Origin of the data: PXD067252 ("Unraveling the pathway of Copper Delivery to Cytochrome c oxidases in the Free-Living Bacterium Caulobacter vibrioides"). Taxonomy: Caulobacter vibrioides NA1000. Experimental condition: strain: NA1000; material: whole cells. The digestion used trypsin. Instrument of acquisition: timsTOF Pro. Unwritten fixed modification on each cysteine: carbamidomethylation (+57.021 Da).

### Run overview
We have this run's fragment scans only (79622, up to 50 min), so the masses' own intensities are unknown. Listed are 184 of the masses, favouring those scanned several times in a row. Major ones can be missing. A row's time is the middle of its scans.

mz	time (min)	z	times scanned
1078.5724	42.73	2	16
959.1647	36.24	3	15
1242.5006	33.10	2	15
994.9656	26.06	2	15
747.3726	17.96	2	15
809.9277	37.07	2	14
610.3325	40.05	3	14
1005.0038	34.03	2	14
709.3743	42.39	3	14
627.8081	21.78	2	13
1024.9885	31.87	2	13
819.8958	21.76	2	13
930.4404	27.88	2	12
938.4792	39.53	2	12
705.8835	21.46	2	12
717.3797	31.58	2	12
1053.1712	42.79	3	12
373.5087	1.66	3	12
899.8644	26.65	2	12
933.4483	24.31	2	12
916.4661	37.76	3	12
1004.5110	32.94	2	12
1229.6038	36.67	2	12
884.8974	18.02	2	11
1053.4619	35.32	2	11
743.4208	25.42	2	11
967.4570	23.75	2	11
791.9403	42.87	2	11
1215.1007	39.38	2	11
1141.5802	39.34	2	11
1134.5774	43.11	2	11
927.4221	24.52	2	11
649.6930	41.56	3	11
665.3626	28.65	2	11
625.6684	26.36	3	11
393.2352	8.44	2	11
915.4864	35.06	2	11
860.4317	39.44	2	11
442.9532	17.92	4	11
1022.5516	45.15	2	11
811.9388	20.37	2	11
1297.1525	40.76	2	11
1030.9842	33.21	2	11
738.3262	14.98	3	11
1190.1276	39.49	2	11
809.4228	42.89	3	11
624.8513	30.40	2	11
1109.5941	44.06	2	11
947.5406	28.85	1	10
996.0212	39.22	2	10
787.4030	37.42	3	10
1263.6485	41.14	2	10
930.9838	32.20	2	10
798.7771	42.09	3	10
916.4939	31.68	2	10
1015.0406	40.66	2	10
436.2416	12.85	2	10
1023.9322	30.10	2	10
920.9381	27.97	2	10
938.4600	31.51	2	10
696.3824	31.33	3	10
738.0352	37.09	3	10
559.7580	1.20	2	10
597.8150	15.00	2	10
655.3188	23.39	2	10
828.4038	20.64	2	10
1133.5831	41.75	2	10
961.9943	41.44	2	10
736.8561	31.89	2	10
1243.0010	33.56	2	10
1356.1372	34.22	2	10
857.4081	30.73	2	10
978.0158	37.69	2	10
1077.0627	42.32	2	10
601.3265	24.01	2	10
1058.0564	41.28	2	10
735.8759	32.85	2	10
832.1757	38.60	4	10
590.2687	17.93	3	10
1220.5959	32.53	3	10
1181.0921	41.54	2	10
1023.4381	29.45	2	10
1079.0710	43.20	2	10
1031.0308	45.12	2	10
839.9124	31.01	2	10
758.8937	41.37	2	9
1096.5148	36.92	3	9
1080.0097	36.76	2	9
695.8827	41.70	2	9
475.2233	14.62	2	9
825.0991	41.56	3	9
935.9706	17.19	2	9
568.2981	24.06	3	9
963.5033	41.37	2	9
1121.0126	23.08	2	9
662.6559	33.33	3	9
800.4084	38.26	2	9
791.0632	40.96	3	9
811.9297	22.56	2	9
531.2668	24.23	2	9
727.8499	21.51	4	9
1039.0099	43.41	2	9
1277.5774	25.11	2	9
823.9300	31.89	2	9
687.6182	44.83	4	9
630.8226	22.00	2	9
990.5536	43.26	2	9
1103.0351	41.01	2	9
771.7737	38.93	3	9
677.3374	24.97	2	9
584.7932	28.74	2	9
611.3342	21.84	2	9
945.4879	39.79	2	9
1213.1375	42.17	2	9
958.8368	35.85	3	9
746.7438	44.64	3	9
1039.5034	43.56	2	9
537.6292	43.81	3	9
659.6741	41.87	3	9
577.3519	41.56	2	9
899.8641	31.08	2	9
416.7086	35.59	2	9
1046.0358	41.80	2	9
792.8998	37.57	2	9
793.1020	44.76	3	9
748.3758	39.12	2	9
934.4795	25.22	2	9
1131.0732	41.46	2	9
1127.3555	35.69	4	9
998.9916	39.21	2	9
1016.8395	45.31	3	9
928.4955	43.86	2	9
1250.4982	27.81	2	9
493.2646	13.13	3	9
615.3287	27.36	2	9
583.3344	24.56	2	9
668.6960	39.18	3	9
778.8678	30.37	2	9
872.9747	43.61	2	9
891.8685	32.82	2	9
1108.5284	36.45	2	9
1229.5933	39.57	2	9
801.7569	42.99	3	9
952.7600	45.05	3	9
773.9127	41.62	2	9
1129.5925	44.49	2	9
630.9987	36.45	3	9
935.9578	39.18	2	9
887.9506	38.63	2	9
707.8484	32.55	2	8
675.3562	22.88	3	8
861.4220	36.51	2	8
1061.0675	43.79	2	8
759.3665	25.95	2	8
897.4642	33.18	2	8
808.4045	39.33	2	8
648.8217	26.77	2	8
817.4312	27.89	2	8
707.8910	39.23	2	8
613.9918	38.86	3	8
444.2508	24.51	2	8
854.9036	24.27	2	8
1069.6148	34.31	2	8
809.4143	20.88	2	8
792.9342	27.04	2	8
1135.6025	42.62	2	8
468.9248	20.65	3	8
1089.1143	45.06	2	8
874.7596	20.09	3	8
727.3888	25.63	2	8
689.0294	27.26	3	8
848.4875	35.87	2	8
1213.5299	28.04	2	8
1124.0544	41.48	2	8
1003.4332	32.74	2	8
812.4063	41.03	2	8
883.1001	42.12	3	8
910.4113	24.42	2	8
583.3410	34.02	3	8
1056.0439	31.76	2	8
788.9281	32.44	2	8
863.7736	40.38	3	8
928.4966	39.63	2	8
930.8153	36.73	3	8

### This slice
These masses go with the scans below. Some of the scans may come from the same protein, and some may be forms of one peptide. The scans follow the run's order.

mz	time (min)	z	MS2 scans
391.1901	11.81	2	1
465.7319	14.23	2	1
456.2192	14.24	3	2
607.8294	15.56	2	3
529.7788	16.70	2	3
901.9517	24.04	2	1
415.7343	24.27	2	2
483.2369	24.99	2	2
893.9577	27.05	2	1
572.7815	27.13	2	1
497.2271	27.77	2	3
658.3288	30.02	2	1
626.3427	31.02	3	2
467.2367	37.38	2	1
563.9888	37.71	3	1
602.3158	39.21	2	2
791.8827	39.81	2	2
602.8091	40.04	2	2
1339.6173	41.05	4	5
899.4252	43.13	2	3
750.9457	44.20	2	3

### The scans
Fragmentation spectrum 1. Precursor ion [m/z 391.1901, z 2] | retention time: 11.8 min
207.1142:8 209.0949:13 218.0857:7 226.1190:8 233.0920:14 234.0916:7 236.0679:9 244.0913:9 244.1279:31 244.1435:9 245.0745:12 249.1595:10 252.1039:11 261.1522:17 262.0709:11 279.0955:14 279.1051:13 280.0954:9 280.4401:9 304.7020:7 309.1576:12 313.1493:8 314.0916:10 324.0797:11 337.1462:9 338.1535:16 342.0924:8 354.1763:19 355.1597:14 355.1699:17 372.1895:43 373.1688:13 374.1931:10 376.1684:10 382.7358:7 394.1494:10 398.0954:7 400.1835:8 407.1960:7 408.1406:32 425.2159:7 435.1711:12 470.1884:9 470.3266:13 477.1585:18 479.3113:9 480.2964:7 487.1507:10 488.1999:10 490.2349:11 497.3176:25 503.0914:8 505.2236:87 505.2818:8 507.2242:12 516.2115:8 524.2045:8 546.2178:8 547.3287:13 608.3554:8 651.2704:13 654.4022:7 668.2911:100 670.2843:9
Peak assignments: none made
Candidates: no reliable match

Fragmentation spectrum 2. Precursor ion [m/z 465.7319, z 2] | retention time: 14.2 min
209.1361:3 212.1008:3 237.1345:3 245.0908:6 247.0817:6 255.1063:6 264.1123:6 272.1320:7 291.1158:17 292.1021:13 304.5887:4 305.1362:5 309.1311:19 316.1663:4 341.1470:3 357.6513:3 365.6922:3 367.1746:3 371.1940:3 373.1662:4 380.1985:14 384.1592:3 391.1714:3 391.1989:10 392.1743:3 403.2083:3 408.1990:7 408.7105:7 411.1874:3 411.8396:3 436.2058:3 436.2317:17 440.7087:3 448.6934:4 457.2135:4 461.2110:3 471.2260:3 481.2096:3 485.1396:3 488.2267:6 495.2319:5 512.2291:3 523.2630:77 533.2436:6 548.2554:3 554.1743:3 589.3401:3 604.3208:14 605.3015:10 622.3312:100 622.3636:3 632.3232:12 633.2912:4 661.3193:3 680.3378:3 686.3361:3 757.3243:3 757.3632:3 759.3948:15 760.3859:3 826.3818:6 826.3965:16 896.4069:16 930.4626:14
Peak assignments:
ion	m/z
y3	436.23
y4	523.26
y5	622.33
y6	759.39
y6(2+)	380.20
y7(2+)	408.71
b3	309.13
b4	408.20
b5	495.23
y2-NH3	272.13
y5-H2O	604.32
y5-NH3	605.30
y6-H2O(2+)	371.19
b3-NH3	292.10
b4-NH3	391.17
precursor-NH3(2+)	457.21
internal HV	237.13
Candidates: {"NGHVSFNR": "99%"}

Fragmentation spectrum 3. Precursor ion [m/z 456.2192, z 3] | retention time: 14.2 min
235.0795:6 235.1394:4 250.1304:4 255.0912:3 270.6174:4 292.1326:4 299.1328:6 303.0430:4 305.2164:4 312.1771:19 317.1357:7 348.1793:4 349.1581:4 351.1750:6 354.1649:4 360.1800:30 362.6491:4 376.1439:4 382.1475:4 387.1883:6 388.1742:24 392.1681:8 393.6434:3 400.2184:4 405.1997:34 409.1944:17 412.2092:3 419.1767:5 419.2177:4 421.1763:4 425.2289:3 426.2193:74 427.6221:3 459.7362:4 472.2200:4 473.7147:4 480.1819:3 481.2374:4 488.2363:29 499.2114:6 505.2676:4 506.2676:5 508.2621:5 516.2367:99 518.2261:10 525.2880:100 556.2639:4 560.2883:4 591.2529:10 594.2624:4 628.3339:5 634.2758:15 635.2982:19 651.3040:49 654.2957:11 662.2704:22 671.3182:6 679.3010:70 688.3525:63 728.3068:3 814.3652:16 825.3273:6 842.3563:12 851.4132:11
Peak assignments:
ion	m/z
y2	312.18
y3	426.22
y4	525.29
y5	688.35
y6	851.41
b2	317.14
b3	388.17
b4	516.24
b5	679.30
b6	842.36
y3-NH3	409.19
y4-NH3	508.26
y5-NH3	671.32
b2-H2O	299.13
b4-NH3	499.21
b5-NH3	662.27
b6-NH3	825.33
a3	360.18
a4	488.24
a5	651.30
a6	814.37
internal VNH	351.18
Candidates: {"RCAQYYVNHR": "99%"}

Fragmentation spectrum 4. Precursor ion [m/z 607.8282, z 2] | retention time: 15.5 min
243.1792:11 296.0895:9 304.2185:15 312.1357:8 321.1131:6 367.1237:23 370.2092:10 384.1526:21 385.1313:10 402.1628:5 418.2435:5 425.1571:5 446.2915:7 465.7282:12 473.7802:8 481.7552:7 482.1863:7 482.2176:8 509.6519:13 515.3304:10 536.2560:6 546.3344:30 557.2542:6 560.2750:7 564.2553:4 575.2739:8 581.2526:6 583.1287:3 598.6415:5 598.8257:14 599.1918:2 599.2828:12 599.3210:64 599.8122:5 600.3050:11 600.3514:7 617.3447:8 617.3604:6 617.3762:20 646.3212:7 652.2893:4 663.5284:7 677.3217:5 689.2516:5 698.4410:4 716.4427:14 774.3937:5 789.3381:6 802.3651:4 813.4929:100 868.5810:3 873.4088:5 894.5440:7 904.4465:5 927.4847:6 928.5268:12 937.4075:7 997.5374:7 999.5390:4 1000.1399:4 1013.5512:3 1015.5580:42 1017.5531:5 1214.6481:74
Peak assignments:
ion	m/z
y5	546.33
y6	617.38
y7	716.44
y8	813.49
y9	928.53
y10	1015.56
b4	402.16
y6-NH3	600.35
y7-H2O	698.44
y10-H2O	997.54
b4-H2O	384.15
b4-NH3	385.13
b5-NH3	482.19
b6-NH3	581.25
b7-NH3	652.29
precursor-H2O(2+)	598.83
precursor-NH3(2+)	599.32
precursor	1214.65
Candidates: {"QASDPVATAAKR": "99%"}

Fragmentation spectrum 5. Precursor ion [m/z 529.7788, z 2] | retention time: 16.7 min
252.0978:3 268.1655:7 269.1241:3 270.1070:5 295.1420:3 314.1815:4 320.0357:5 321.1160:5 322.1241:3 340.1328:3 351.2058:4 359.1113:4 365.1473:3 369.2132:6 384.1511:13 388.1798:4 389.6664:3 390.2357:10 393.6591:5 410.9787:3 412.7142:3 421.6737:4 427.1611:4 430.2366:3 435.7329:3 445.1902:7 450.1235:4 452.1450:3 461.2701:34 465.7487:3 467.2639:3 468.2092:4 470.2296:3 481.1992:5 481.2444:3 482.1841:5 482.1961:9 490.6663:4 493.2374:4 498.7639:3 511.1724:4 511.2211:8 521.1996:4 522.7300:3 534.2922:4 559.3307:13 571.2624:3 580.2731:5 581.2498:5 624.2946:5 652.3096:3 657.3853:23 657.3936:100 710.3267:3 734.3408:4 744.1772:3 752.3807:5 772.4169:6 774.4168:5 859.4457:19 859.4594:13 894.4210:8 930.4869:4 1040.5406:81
Relative to scan 4, the neutral mass is about 156.10 Da lighter. Moved by the same mass: that scan's y5 to 390.24 (y4 here), y6 to 461.27 (y5 here), y8 to 657.39 (y7 here), y9 to 772.42 (y8 here), y10 to 859.45 (y9 here).
Peak assignments:
ion	m/z
y4	390.24
y5	461.27
y7	657.39
y8	772.42
y9	859.45
y9(2+)	430.24
y10	930.49
y10(2+)	465.75
b3-H2O	269.12
b3-NH3	270.11
b4-H2O	384.15
b5-H2O	481.20
b5-NH3	482.18
b6-H2O	580.27
b6-NH3	581.25
b10-H2O	894.42
internal PVA	268.17
internal PVAT	369.21
Candidates: {"QASDPVATAAK": "99%"}

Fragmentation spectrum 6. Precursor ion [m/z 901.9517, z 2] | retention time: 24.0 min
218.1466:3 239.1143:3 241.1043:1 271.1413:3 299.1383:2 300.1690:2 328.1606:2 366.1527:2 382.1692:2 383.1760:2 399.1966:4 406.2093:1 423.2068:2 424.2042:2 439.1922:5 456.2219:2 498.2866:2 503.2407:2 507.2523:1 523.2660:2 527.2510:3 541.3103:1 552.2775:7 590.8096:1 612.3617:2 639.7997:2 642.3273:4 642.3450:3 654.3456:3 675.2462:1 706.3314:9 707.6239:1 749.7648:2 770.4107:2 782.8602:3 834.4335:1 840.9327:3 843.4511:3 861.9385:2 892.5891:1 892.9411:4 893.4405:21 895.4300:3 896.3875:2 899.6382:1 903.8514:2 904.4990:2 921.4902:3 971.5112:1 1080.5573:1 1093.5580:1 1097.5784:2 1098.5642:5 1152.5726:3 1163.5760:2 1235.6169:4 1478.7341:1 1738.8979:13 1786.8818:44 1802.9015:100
Peak assignments:
ion	m/z
y3	423.21
y5	706.33
y6	834.43
y10	1163.58
b3	328.16
b4	399.20
b5	456.22
b12	1097.58
y8-CH4SO	971.51
b2-H2O	239.11
b4-NH3	382.17
b5-NH3	439.19
b6-NH3	552.28
b12-NH3	1080.56
a3	300.17
precursor-H2O(2+)	892.94
precursor-NH3(2+)	893.44
precursor	1802.90
internal QAA	271.14
Candidates: {"QQAAGIAAGNSKPWM(ox)TR": "90%"}

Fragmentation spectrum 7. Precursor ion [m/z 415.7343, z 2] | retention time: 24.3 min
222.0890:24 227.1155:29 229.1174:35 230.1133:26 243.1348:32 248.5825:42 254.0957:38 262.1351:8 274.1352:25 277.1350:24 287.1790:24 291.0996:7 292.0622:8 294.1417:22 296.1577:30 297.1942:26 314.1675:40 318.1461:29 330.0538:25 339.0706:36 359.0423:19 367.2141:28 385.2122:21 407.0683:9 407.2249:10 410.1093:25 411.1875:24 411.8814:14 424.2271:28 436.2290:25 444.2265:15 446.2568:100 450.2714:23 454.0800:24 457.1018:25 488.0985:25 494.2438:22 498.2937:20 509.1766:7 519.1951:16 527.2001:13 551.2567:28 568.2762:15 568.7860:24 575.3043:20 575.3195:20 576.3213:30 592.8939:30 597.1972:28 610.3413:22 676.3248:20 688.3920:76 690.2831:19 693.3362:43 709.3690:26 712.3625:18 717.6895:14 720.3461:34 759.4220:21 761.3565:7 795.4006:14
Peak assignments:
ion	m/z
y2	262.14
y4	446.26
y5	575.30
y6	688.39
y7	759.42
b4	385.21
precursor-NH3(2+)	407.22
Candidates: {"AALEALDK": "99%"}

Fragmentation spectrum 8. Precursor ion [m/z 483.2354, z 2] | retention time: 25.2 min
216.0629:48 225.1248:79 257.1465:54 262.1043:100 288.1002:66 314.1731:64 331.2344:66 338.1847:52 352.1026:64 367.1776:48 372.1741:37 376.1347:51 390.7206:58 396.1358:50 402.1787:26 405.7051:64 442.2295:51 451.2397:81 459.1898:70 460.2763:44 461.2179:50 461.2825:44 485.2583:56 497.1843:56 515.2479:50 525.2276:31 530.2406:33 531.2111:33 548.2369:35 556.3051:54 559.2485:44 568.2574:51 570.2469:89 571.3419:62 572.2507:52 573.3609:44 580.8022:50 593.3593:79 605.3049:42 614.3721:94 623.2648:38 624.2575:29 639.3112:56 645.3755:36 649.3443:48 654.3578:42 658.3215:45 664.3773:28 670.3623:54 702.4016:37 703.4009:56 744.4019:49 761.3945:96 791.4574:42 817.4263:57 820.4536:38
Peak assignments:
ion	m/z
y3	331.23
y5	614.37
y6	761.39
b3	352.10
b3-CH4SO	288.10
Candidates: {"GM(ox)M(ox)PWIAK": "50%", "M(ox)DELEAIK as its M+1 isotope": "20%", "none of these": "30%"}
Different peptides fit this precursor.

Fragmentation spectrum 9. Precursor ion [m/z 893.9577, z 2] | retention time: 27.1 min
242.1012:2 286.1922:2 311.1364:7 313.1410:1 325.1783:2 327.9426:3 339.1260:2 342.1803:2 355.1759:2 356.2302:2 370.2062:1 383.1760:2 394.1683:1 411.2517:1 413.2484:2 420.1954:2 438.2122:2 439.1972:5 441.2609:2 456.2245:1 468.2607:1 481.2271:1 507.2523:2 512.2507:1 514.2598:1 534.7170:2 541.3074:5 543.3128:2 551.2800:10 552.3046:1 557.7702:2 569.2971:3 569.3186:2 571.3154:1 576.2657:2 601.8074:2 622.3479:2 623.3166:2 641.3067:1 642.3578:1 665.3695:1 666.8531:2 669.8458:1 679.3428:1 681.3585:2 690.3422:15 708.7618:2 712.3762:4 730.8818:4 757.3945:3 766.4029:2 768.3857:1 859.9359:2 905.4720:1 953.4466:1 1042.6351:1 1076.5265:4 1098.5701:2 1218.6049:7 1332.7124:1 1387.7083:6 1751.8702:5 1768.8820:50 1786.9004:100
Peak assignments:
ion	m/z
y5	690.34
y7	905.47
y9	1076.53
y11	1218.60
b5	456.22
b6	569.30
b9	768.39
y4-NH3	576.27
y15-NH3(2+)	757.39
b3-NH3	311.14
b5-H2O	438.21
b5-NH3	439.20
b7-NH3	623.32
a6	541.31
precursor	1786.90
Candidates: {"QQAAGIAAGNSKPWMTR": "90%"}

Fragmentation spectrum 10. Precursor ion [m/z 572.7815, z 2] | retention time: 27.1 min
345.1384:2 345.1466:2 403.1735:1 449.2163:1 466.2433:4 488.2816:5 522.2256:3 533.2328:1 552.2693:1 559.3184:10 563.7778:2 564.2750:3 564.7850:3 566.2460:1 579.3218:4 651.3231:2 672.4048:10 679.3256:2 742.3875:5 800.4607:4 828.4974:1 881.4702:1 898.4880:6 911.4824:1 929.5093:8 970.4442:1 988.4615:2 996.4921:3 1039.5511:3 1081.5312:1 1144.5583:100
Peak assignments:
ion	m/z
y4	466.24
y5	579.32
y6	742.39
y7	898.49
b3	403.17
b4	566.25
b5	679.33
b8	970.44
y4-NH3	449.22
y7-NH3	881.47
y8-NH3	996.49
a5	651.32
precursor-H2O(2+)	563.78
precursor-NH3(2+)	564.28
precursor	1144.56
Candidates: {"MDRYIFGSR": "99%"}
Probable co-eluting peptide: SQEQLAELAR [z=2] - b3 345.14, y4 488.28, y5 559.32, y6 672.40, y7 800.46, y8 929.51

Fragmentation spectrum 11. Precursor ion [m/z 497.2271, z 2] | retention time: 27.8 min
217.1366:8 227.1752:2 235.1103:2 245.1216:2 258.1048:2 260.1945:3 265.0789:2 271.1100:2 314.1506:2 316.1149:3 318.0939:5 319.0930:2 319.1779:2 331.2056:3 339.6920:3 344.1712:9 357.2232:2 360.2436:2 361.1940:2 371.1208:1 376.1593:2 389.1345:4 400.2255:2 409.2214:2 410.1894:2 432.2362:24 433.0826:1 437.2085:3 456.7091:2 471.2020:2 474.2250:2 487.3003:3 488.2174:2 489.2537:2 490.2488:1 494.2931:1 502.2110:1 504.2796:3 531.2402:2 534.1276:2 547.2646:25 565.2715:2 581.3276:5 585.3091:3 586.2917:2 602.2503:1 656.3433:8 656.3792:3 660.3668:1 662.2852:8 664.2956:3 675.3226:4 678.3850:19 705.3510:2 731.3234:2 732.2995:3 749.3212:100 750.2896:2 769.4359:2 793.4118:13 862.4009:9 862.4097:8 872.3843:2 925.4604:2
Peak assignments:
ion	m/z
y2	361.19
y3	432.24
y4	547.26
y5	662.29
y6	749.32
y7	862.41
y2-NH3	344.17
y6-H2O	731.32
y6-NH3	732.30
b3-H2O	314.15
a2	217.14
precursor-H2O(2+)	488.22
internal SDD	318.09
Candidates: {"MISDDAWR": "99%"}

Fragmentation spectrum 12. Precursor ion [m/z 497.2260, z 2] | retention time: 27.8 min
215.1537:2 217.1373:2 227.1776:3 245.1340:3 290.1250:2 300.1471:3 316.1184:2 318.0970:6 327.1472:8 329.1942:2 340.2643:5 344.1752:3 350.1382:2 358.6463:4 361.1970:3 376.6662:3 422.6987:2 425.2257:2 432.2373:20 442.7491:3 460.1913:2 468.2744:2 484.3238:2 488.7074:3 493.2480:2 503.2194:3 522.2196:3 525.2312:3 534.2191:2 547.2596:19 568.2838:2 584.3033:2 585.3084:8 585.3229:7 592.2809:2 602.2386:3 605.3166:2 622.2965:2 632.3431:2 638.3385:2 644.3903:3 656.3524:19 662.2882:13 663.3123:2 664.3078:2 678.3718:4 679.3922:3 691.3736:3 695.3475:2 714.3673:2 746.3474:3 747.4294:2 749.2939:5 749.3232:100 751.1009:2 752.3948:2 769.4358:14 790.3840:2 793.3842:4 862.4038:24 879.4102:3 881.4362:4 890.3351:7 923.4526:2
Same precursor as scan 11 and at about the same time. The peaks in common include that scan's y2, y3, y4, y5, y6 and y7.
Peak assignments:
ion	m/z
y2	361.20
y3	432.24
y4	547.26
y5	662.29
y6	749.32
y7	862.40
b2	245.13
y2-NH3	344.18
y7-H2O(2+)	422.70
a2	217.14
precursor-NH3(2+)	488.71
Candidates: {"MISDDAWR": "99%"}

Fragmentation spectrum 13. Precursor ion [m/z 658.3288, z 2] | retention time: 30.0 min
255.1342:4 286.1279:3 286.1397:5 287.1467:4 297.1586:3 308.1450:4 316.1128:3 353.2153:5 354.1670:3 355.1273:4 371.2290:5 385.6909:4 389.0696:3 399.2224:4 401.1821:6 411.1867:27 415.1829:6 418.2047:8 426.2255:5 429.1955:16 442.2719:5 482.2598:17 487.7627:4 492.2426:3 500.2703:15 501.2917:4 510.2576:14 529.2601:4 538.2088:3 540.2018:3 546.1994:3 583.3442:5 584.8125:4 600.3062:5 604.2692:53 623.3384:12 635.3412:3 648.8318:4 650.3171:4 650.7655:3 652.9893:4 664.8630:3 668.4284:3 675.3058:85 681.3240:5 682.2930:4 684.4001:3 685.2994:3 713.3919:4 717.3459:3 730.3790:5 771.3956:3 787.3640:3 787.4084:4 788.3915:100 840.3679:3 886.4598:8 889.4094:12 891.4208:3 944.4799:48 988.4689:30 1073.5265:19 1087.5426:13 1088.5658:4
Peak assignments:
ion	m/z
y4	418.20
y6	604.27
y7	675.31
y8	788.39
y10	944.48
y11	1073.53
b4	429.20
y4-NH3	401.18
y8-H2O(2+)	385.69
b3-H2O	354.17
b4-H2O	411.19
b5-H2O	510.26
b6-H2O	623.34
internal EGV	286.14
internal EGQ(deam)	316.11
internal LEGV	399.22
Candidates: {"ELEGVLAGEGQ(deam)GR": "95%"}

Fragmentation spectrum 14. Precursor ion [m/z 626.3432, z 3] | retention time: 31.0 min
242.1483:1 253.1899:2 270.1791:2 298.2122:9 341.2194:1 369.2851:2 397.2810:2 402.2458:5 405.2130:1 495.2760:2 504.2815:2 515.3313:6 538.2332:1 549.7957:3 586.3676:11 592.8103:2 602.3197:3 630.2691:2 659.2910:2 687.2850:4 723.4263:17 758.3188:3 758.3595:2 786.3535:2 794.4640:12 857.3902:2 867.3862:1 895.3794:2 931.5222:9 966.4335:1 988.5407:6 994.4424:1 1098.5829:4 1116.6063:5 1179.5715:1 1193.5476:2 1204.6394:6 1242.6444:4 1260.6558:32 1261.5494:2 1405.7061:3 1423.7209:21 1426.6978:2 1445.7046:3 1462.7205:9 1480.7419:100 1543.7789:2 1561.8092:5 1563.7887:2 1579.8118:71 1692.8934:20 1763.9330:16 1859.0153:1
Peak assignments:
ion	m/z
y3	402.25
y4	515.33
y5	586.37
y6	723.43
y7	794.46
y8	931.52
y9	988.54
y10	1116.61
y11(2+)	602.32
y12	1260.66
y13	1423.72
y14	1480.74
y15	1579.81
y16	1692.89
y17	1763.93
b3	298.21
b4	397.28
y12-H2O	1242.64
y13-H2O	1405.71
y14-H2O	1462.72
y15-H2O	1561.81
a4	369.29
internal IVG	270.18
internal LNL	341.22
Candidates: {"IAIVGYGSQGHAHALNLR": "99%"}

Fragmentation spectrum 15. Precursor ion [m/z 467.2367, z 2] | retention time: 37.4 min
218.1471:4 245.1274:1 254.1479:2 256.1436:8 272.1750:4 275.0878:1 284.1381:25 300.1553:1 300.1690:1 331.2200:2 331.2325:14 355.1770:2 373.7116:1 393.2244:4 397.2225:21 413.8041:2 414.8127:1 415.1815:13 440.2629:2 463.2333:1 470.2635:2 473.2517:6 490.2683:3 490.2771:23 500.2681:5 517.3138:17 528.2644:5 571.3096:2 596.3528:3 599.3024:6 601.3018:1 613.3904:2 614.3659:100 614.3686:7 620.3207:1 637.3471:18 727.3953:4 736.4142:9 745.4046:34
Peak assignments:
ion	m/z
y2	218.15
y3	331.23
y4	517.31
y5	614.37
y6	745.40
internal PW-CO	256.14
internal WI-CO	272.18
internal PW	284.14
internal WI	300.17
internal PWI	397.22
internal MPW	415.18
internal MPWI	528.26
Candidates: {"GMMPWIAK": "99%"}

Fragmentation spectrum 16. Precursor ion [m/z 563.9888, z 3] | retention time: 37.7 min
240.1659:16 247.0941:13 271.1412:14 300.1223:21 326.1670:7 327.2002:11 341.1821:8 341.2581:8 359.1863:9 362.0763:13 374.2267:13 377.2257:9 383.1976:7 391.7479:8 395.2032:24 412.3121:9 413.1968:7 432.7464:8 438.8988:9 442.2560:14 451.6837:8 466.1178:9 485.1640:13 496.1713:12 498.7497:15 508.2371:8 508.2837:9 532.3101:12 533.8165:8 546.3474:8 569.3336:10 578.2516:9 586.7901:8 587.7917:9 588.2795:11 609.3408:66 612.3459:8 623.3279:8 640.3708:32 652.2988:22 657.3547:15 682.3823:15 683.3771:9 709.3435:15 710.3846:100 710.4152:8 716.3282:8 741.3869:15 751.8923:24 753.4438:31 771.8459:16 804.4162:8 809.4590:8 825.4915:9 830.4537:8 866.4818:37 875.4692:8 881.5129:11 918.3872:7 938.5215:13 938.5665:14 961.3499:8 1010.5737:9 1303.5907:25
Peak assignments:
ion	m/z
y3	395.20
y4	508.28
y5	609.34
y6	710.38
y7	809.46
y8	866.48
b3	341.26
b6	640.37
b7	753.44
b7(2+)	377.23
b9	881.51
b6-NH3	623.33
b9-NH3(2+)	432.75
b11-H2O(2+)	532.31
internal PSD	300.12
Candidates: {"VKLPSDLAGVTTIGYR": "99%"}

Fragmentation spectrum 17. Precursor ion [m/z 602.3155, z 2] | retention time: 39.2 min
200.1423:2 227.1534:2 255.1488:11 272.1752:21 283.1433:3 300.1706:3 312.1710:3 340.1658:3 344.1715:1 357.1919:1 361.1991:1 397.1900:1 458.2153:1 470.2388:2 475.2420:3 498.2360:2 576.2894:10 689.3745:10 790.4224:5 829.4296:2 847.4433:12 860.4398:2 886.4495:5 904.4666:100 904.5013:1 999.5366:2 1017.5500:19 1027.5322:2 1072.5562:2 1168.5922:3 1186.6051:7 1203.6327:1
Peak assignments:
ion	m/z
y2	361.20
y3	475.24
y4	576.29
y5	689.37
y6	790.42
y7	847.44
y8	904.47
y9	1017.55
b2	300.17
b3	357.19
y2-NH3	344.17
y3-NH3	458.22
y7-H2O	829.43
y8-H2O	886.45
y9-H2O	999.54
a2	272.18
precursor	1203.63
Candidates: {"WLGGTLTNWR": "99%"}

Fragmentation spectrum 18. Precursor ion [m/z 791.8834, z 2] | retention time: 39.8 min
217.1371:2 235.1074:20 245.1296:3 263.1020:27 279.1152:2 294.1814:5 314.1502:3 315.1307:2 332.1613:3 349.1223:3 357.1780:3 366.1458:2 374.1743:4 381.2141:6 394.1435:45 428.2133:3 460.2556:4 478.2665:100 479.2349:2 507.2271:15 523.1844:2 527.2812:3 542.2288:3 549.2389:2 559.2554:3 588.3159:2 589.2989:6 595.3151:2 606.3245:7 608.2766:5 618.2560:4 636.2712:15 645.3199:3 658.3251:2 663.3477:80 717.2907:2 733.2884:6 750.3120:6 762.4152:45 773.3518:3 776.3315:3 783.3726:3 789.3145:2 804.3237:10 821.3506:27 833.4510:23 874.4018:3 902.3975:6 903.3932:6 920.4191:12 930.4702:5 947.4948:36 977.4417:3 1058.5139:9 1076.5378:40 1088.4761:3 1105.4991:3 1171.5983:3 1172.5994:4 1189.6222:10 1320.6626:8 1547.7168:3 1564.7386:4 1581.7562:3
Peak assignments:
ion	m/z
y2	294.18
y3	381.21
y4	478.27
y5	606.32
y6	663.35
y7	762.42
y8	833.45
y9	947.49
y10	1076.54
y11	1189.62
y11(2+)	595.32
y12	1320.66
b2	263.10
b3	394.14
b4	507.23
b5	636.27
b6	750.31
b7	821.35
b8	920.42
b9	977.44
b10	1105.50
y4-H2O	460.26
y5-H2O	588.32
y5-NH3	589.30
y9-NH3	930.47
y11-NH3	1172.60
b5-H2O	618.26
b6-NH3	733.29
b7-NH3	804.32
b8-NH3	903.39
b10-NH3	1088.48
a2	235.11
a3	366.15
a4	479.23
a5	608.28
precursor-NH3(2+)	783.37
internal ML-CO	217.14
internal ML	245.13
internal FM	279.12
internal PSF-H2O	314.15
internal ENA	315.13
internal PSF	332.16
internal LEN	357.18
internal MLE	374.17
internal LENA	428.21
Candidates: {"DFMLENAVGQPSFK": "99%"}

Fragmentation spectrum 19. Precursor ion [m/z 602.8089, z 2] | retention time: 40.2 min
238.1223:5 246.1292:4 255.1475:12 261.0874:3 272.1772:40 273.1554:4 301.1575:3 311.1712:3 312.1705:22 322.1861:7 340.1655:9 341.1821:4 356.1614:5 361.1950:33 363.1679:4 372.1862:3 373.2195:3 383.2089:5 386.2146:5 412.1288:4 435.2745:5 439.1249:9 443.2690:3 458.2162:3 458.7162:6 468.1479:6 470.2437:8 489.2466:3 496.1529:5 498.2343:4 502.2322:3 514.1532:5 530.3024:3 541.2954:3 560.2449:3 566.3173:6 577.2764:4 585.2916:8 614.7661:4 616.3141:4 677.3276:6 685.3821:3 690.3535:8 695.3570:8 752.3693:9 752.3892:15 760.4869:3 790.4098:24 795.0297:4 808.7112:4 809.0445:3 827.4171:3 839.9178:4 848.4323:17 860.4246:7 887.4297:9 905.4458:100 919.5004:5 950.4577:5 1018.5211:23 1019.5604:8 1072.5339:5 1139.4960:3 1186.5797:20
Compared with scan 17, the neutral mass is about 0.99 Da heavier. Shared peaks include that scan's y2. Moved by the same mass: scan 17's y4 to 577.28, y5 to 690.35, y7 to 848.43, y8 to 905.45, y9 to 1018.52.
Peak assignments:
ion	m/z
y2	361.20
y4	577.28
y5	690.35
y7	848.43
y8	905.45
y9	1018.52
y3-H2O	458.22
y4-NH3	560.24
y8-H2O	887.43
a2	272.18
Candidates: {"WLGGTLTN(deam)WR": "90%"}

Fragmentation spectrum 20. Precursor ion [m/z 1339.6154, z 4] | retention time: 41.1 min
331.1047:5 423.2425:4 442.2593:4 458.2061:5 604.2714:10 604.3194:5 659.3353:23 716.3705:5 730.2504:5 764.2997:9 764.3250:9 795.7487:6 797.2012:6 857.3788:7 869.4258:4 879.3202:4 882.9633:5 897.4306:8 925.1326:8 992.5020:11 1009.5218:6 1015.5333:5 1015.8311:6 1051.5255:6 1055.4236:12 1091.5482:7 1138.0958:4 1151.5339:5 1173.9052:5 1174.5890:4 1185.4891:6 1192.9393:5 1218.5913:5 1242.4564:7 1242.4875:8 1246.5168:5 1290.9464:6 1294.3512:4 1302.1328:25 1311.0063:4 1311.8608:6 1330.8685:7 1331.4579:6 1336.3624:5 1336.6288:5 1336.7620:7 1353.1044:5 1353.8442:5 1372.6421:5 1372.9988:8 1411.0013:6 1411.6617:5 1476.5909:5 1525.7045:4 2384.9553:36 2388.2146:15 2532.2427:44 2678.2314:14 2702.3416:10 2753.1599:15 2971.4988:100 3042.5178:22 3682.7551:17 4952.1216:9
Peak assignments: none made
Candidates: no confident match

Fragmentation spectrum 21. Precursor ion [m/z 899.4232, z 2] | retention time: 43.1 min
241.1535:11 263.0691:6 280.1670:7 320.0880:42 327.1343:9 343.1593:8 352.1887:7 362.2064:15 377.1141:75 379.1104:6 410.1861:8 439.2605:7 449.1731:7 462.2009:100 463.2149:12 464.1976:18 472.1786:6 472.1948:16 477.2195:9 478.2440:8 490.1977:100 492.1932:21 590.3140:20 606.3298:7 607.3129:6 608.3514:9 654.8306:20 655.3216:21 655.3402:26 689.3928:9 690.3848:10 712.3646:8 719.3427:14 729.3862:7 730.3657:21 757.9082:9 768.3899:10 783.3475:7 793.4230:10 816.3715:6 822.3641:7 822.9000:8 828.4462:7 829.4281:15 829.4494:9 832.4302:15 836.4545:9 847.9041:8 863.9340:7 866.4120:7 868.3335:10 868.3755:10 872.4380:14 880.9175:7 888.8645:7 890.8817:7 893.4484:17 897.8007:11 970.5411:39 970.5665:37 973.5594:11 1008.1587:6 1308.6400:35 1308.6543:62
Peak assignments:
ion	m/z
y3	362.21
y5	590.31
y6	689.39
y7	836.45
y11	1308.65
y11(2+)	654.83
y14(2+)	768.39
b2	263.07
b3	320.09
b4	377.11
b5	490.20
b5-H2O	472.18
a5	462.20
internal PDIM(ox)FV	719.34
Candidates: {"DM(ox)GGIPDIM(ox)FVIDTNK": "99%"}

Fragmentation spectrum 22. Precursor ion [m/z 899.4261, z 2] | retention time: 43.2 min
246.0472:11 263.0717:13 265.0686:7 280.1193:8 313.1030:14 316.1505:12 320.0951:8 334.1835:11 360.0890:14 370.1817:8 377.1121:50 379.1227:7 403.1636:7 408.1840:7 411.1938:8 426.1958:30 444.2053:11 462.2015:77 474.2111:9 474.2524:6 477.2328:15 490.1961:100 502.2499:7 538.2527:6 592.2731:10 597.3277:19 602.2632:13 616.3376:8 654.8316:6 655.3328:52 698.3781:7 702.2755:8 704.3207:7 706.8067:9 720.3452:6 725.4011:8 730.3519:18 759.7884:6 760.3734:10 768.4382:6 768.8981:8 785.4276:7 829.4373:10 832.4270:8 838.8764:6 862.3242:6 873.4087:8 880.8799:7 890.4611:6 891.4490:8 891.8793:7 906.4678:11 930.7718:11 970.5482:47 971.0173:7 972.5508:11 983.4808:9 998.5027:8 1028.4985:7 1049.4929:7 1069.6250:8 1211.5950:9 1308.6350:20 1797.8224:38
The same precursor as scan 21 and at about the same time. Shared peaks include scan 21's b2, b3, b4, b5, y11 and y11(2+).
Peak assignments:
ion	m/z
y4	477.23
y8	983.48
y10	1211.60
y11	1308.64
y11(2+)	654.83
b2	263.07
b3	320.10
b4	377.11
b5	490.20
b7	702.28
b5-CH4SO	426.20
a5	462.20
internal IDTN	444.21
Candidates: {"DM(ox)GGIPDIM(ox)FVIDTNK": "99%"}

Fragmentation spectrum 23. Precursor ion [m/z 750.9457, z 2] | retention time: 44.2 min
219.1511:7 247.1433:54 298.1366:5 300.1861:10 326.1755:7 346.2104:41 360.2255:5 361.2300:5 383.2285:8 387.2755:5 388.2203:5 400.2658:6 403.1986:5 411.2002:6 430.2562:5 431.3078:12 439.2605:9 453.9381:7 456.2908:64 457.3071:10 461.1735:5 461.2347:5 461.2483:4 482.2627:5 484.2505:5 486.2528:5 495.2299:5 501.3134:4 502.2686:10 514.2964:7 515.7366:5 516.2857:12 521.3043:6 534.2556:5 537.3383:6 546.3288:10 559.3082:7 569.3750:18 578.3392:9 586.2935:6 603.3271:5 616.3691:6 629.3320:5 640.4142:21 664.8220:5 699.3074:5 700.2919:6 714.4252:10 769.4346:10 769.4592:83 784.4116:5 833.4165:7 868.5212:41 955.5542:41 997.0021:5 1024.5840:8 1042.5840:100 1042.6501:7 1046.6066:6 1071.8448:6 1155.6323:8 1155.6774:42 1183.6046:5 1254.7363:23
Peak assignments:
ion	m/z
y4	456.29
y5	569.38
y6	640.41
y7	769.46
y8	868.52
y9	955.55
y10	1042.58
y11	1155.68
y11(2+)	578.34
y12	1254.74
b2	247.14
b3	346.21
b5	546.33
y4-NH3	439.26
y10-H2O	1024.58
a2	219.15
internal FVI	360.23
Candidates: {"VFVISSVEALPIAR": "99%"}

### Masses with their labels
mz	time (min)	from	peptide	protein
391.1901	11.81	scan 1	not assigned	-
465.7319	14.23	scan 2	NGHVSFNR	Glycosyltransferase (A0A0H3C787)
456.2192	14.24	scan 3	RCAQYYVNHR	rpsB
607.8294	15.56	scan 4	QASDPVATAAKR	rpsB
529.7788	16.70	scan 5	QASDPVATAAK	rpsB
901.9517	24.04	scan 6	QQAAGIAAGNSKPWM(ox)TR	Uncharacterized protein (A0A0H3C5D8)
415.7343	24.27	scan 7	AALEALDK	Glycosyltransferase (A0A0H3C787)
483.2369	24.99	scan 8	GM(ox)M(ox)PWIAK (uncertain)	ilvC, if the peptide is right
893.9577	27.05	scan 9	QQAAGIAAGNSKPWMTR	Uncharacterized protein (A0A0H3C5D8)
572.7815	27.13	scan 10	MDRYIFGSR	rpsB
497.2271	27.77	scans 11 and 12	MISDDAWR	Glycosyltransferase (A0A0H3C787)
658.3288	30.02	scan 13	ELEGVLAGEGQ(deam)GR	rpsB
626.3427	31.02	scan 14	IAIVGYGSQGHAHALNLR	ilvC
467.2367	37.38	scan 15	GMMPWIAK	ilvC
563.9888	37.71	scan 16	VKLPSDLAGVTTIGYR	TIR-like nucleotide binding protein (A0A0H3CAQ2)
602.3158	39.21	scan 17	WLGGTLTNWR	rpsB
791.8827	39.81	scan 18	DFMLENAVGQPSFK	ilvC
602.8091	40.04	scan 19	WLGGTLTN(deam)WR	rpsB
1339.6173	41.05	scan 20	not assigned	-
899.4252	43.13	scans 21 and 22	DM(ox)GGIPDIM(ox)FVIDTNK	rpsB
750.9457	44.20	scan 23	VFVISSVEALPIAR	TIR-like nucleotide binding protein (A0A0H3CAQ2)

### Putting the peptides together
- Scans 2, 7, 11 and 12: 3 peptides of Glycosyltransferase (CCNA_01068, A0A0H3C787). These scans cover residues 29-36, 391-398 and 408-415 of its 429 residues.
- Scans 3, 4, 5, 10, 13, 17, 19, 21 and 22: 7 peptides of Small ribosomal subunit protein uS2 (rpsB, B8GWS3). These scans cover residues 29-37, 77-107, 118-130 and 154-169 of its 268 residues.
- Scans 14, 15 and 18: 3 peptides of Ketol-acid reductoisomerase (NADP(+)) (ilvC, B8GXW2). These scans cover residues 19-36, 290-303 and 323-330 of its 339 residues. Scan 8 may belong here too.
- Scans 16 and 23: 2 peptides of TIR-like nucleotide binding protein (CCNA_02785, A0A0H3CAQ2). These scans cover residues 155-168 and 259-274 of its 304 residues.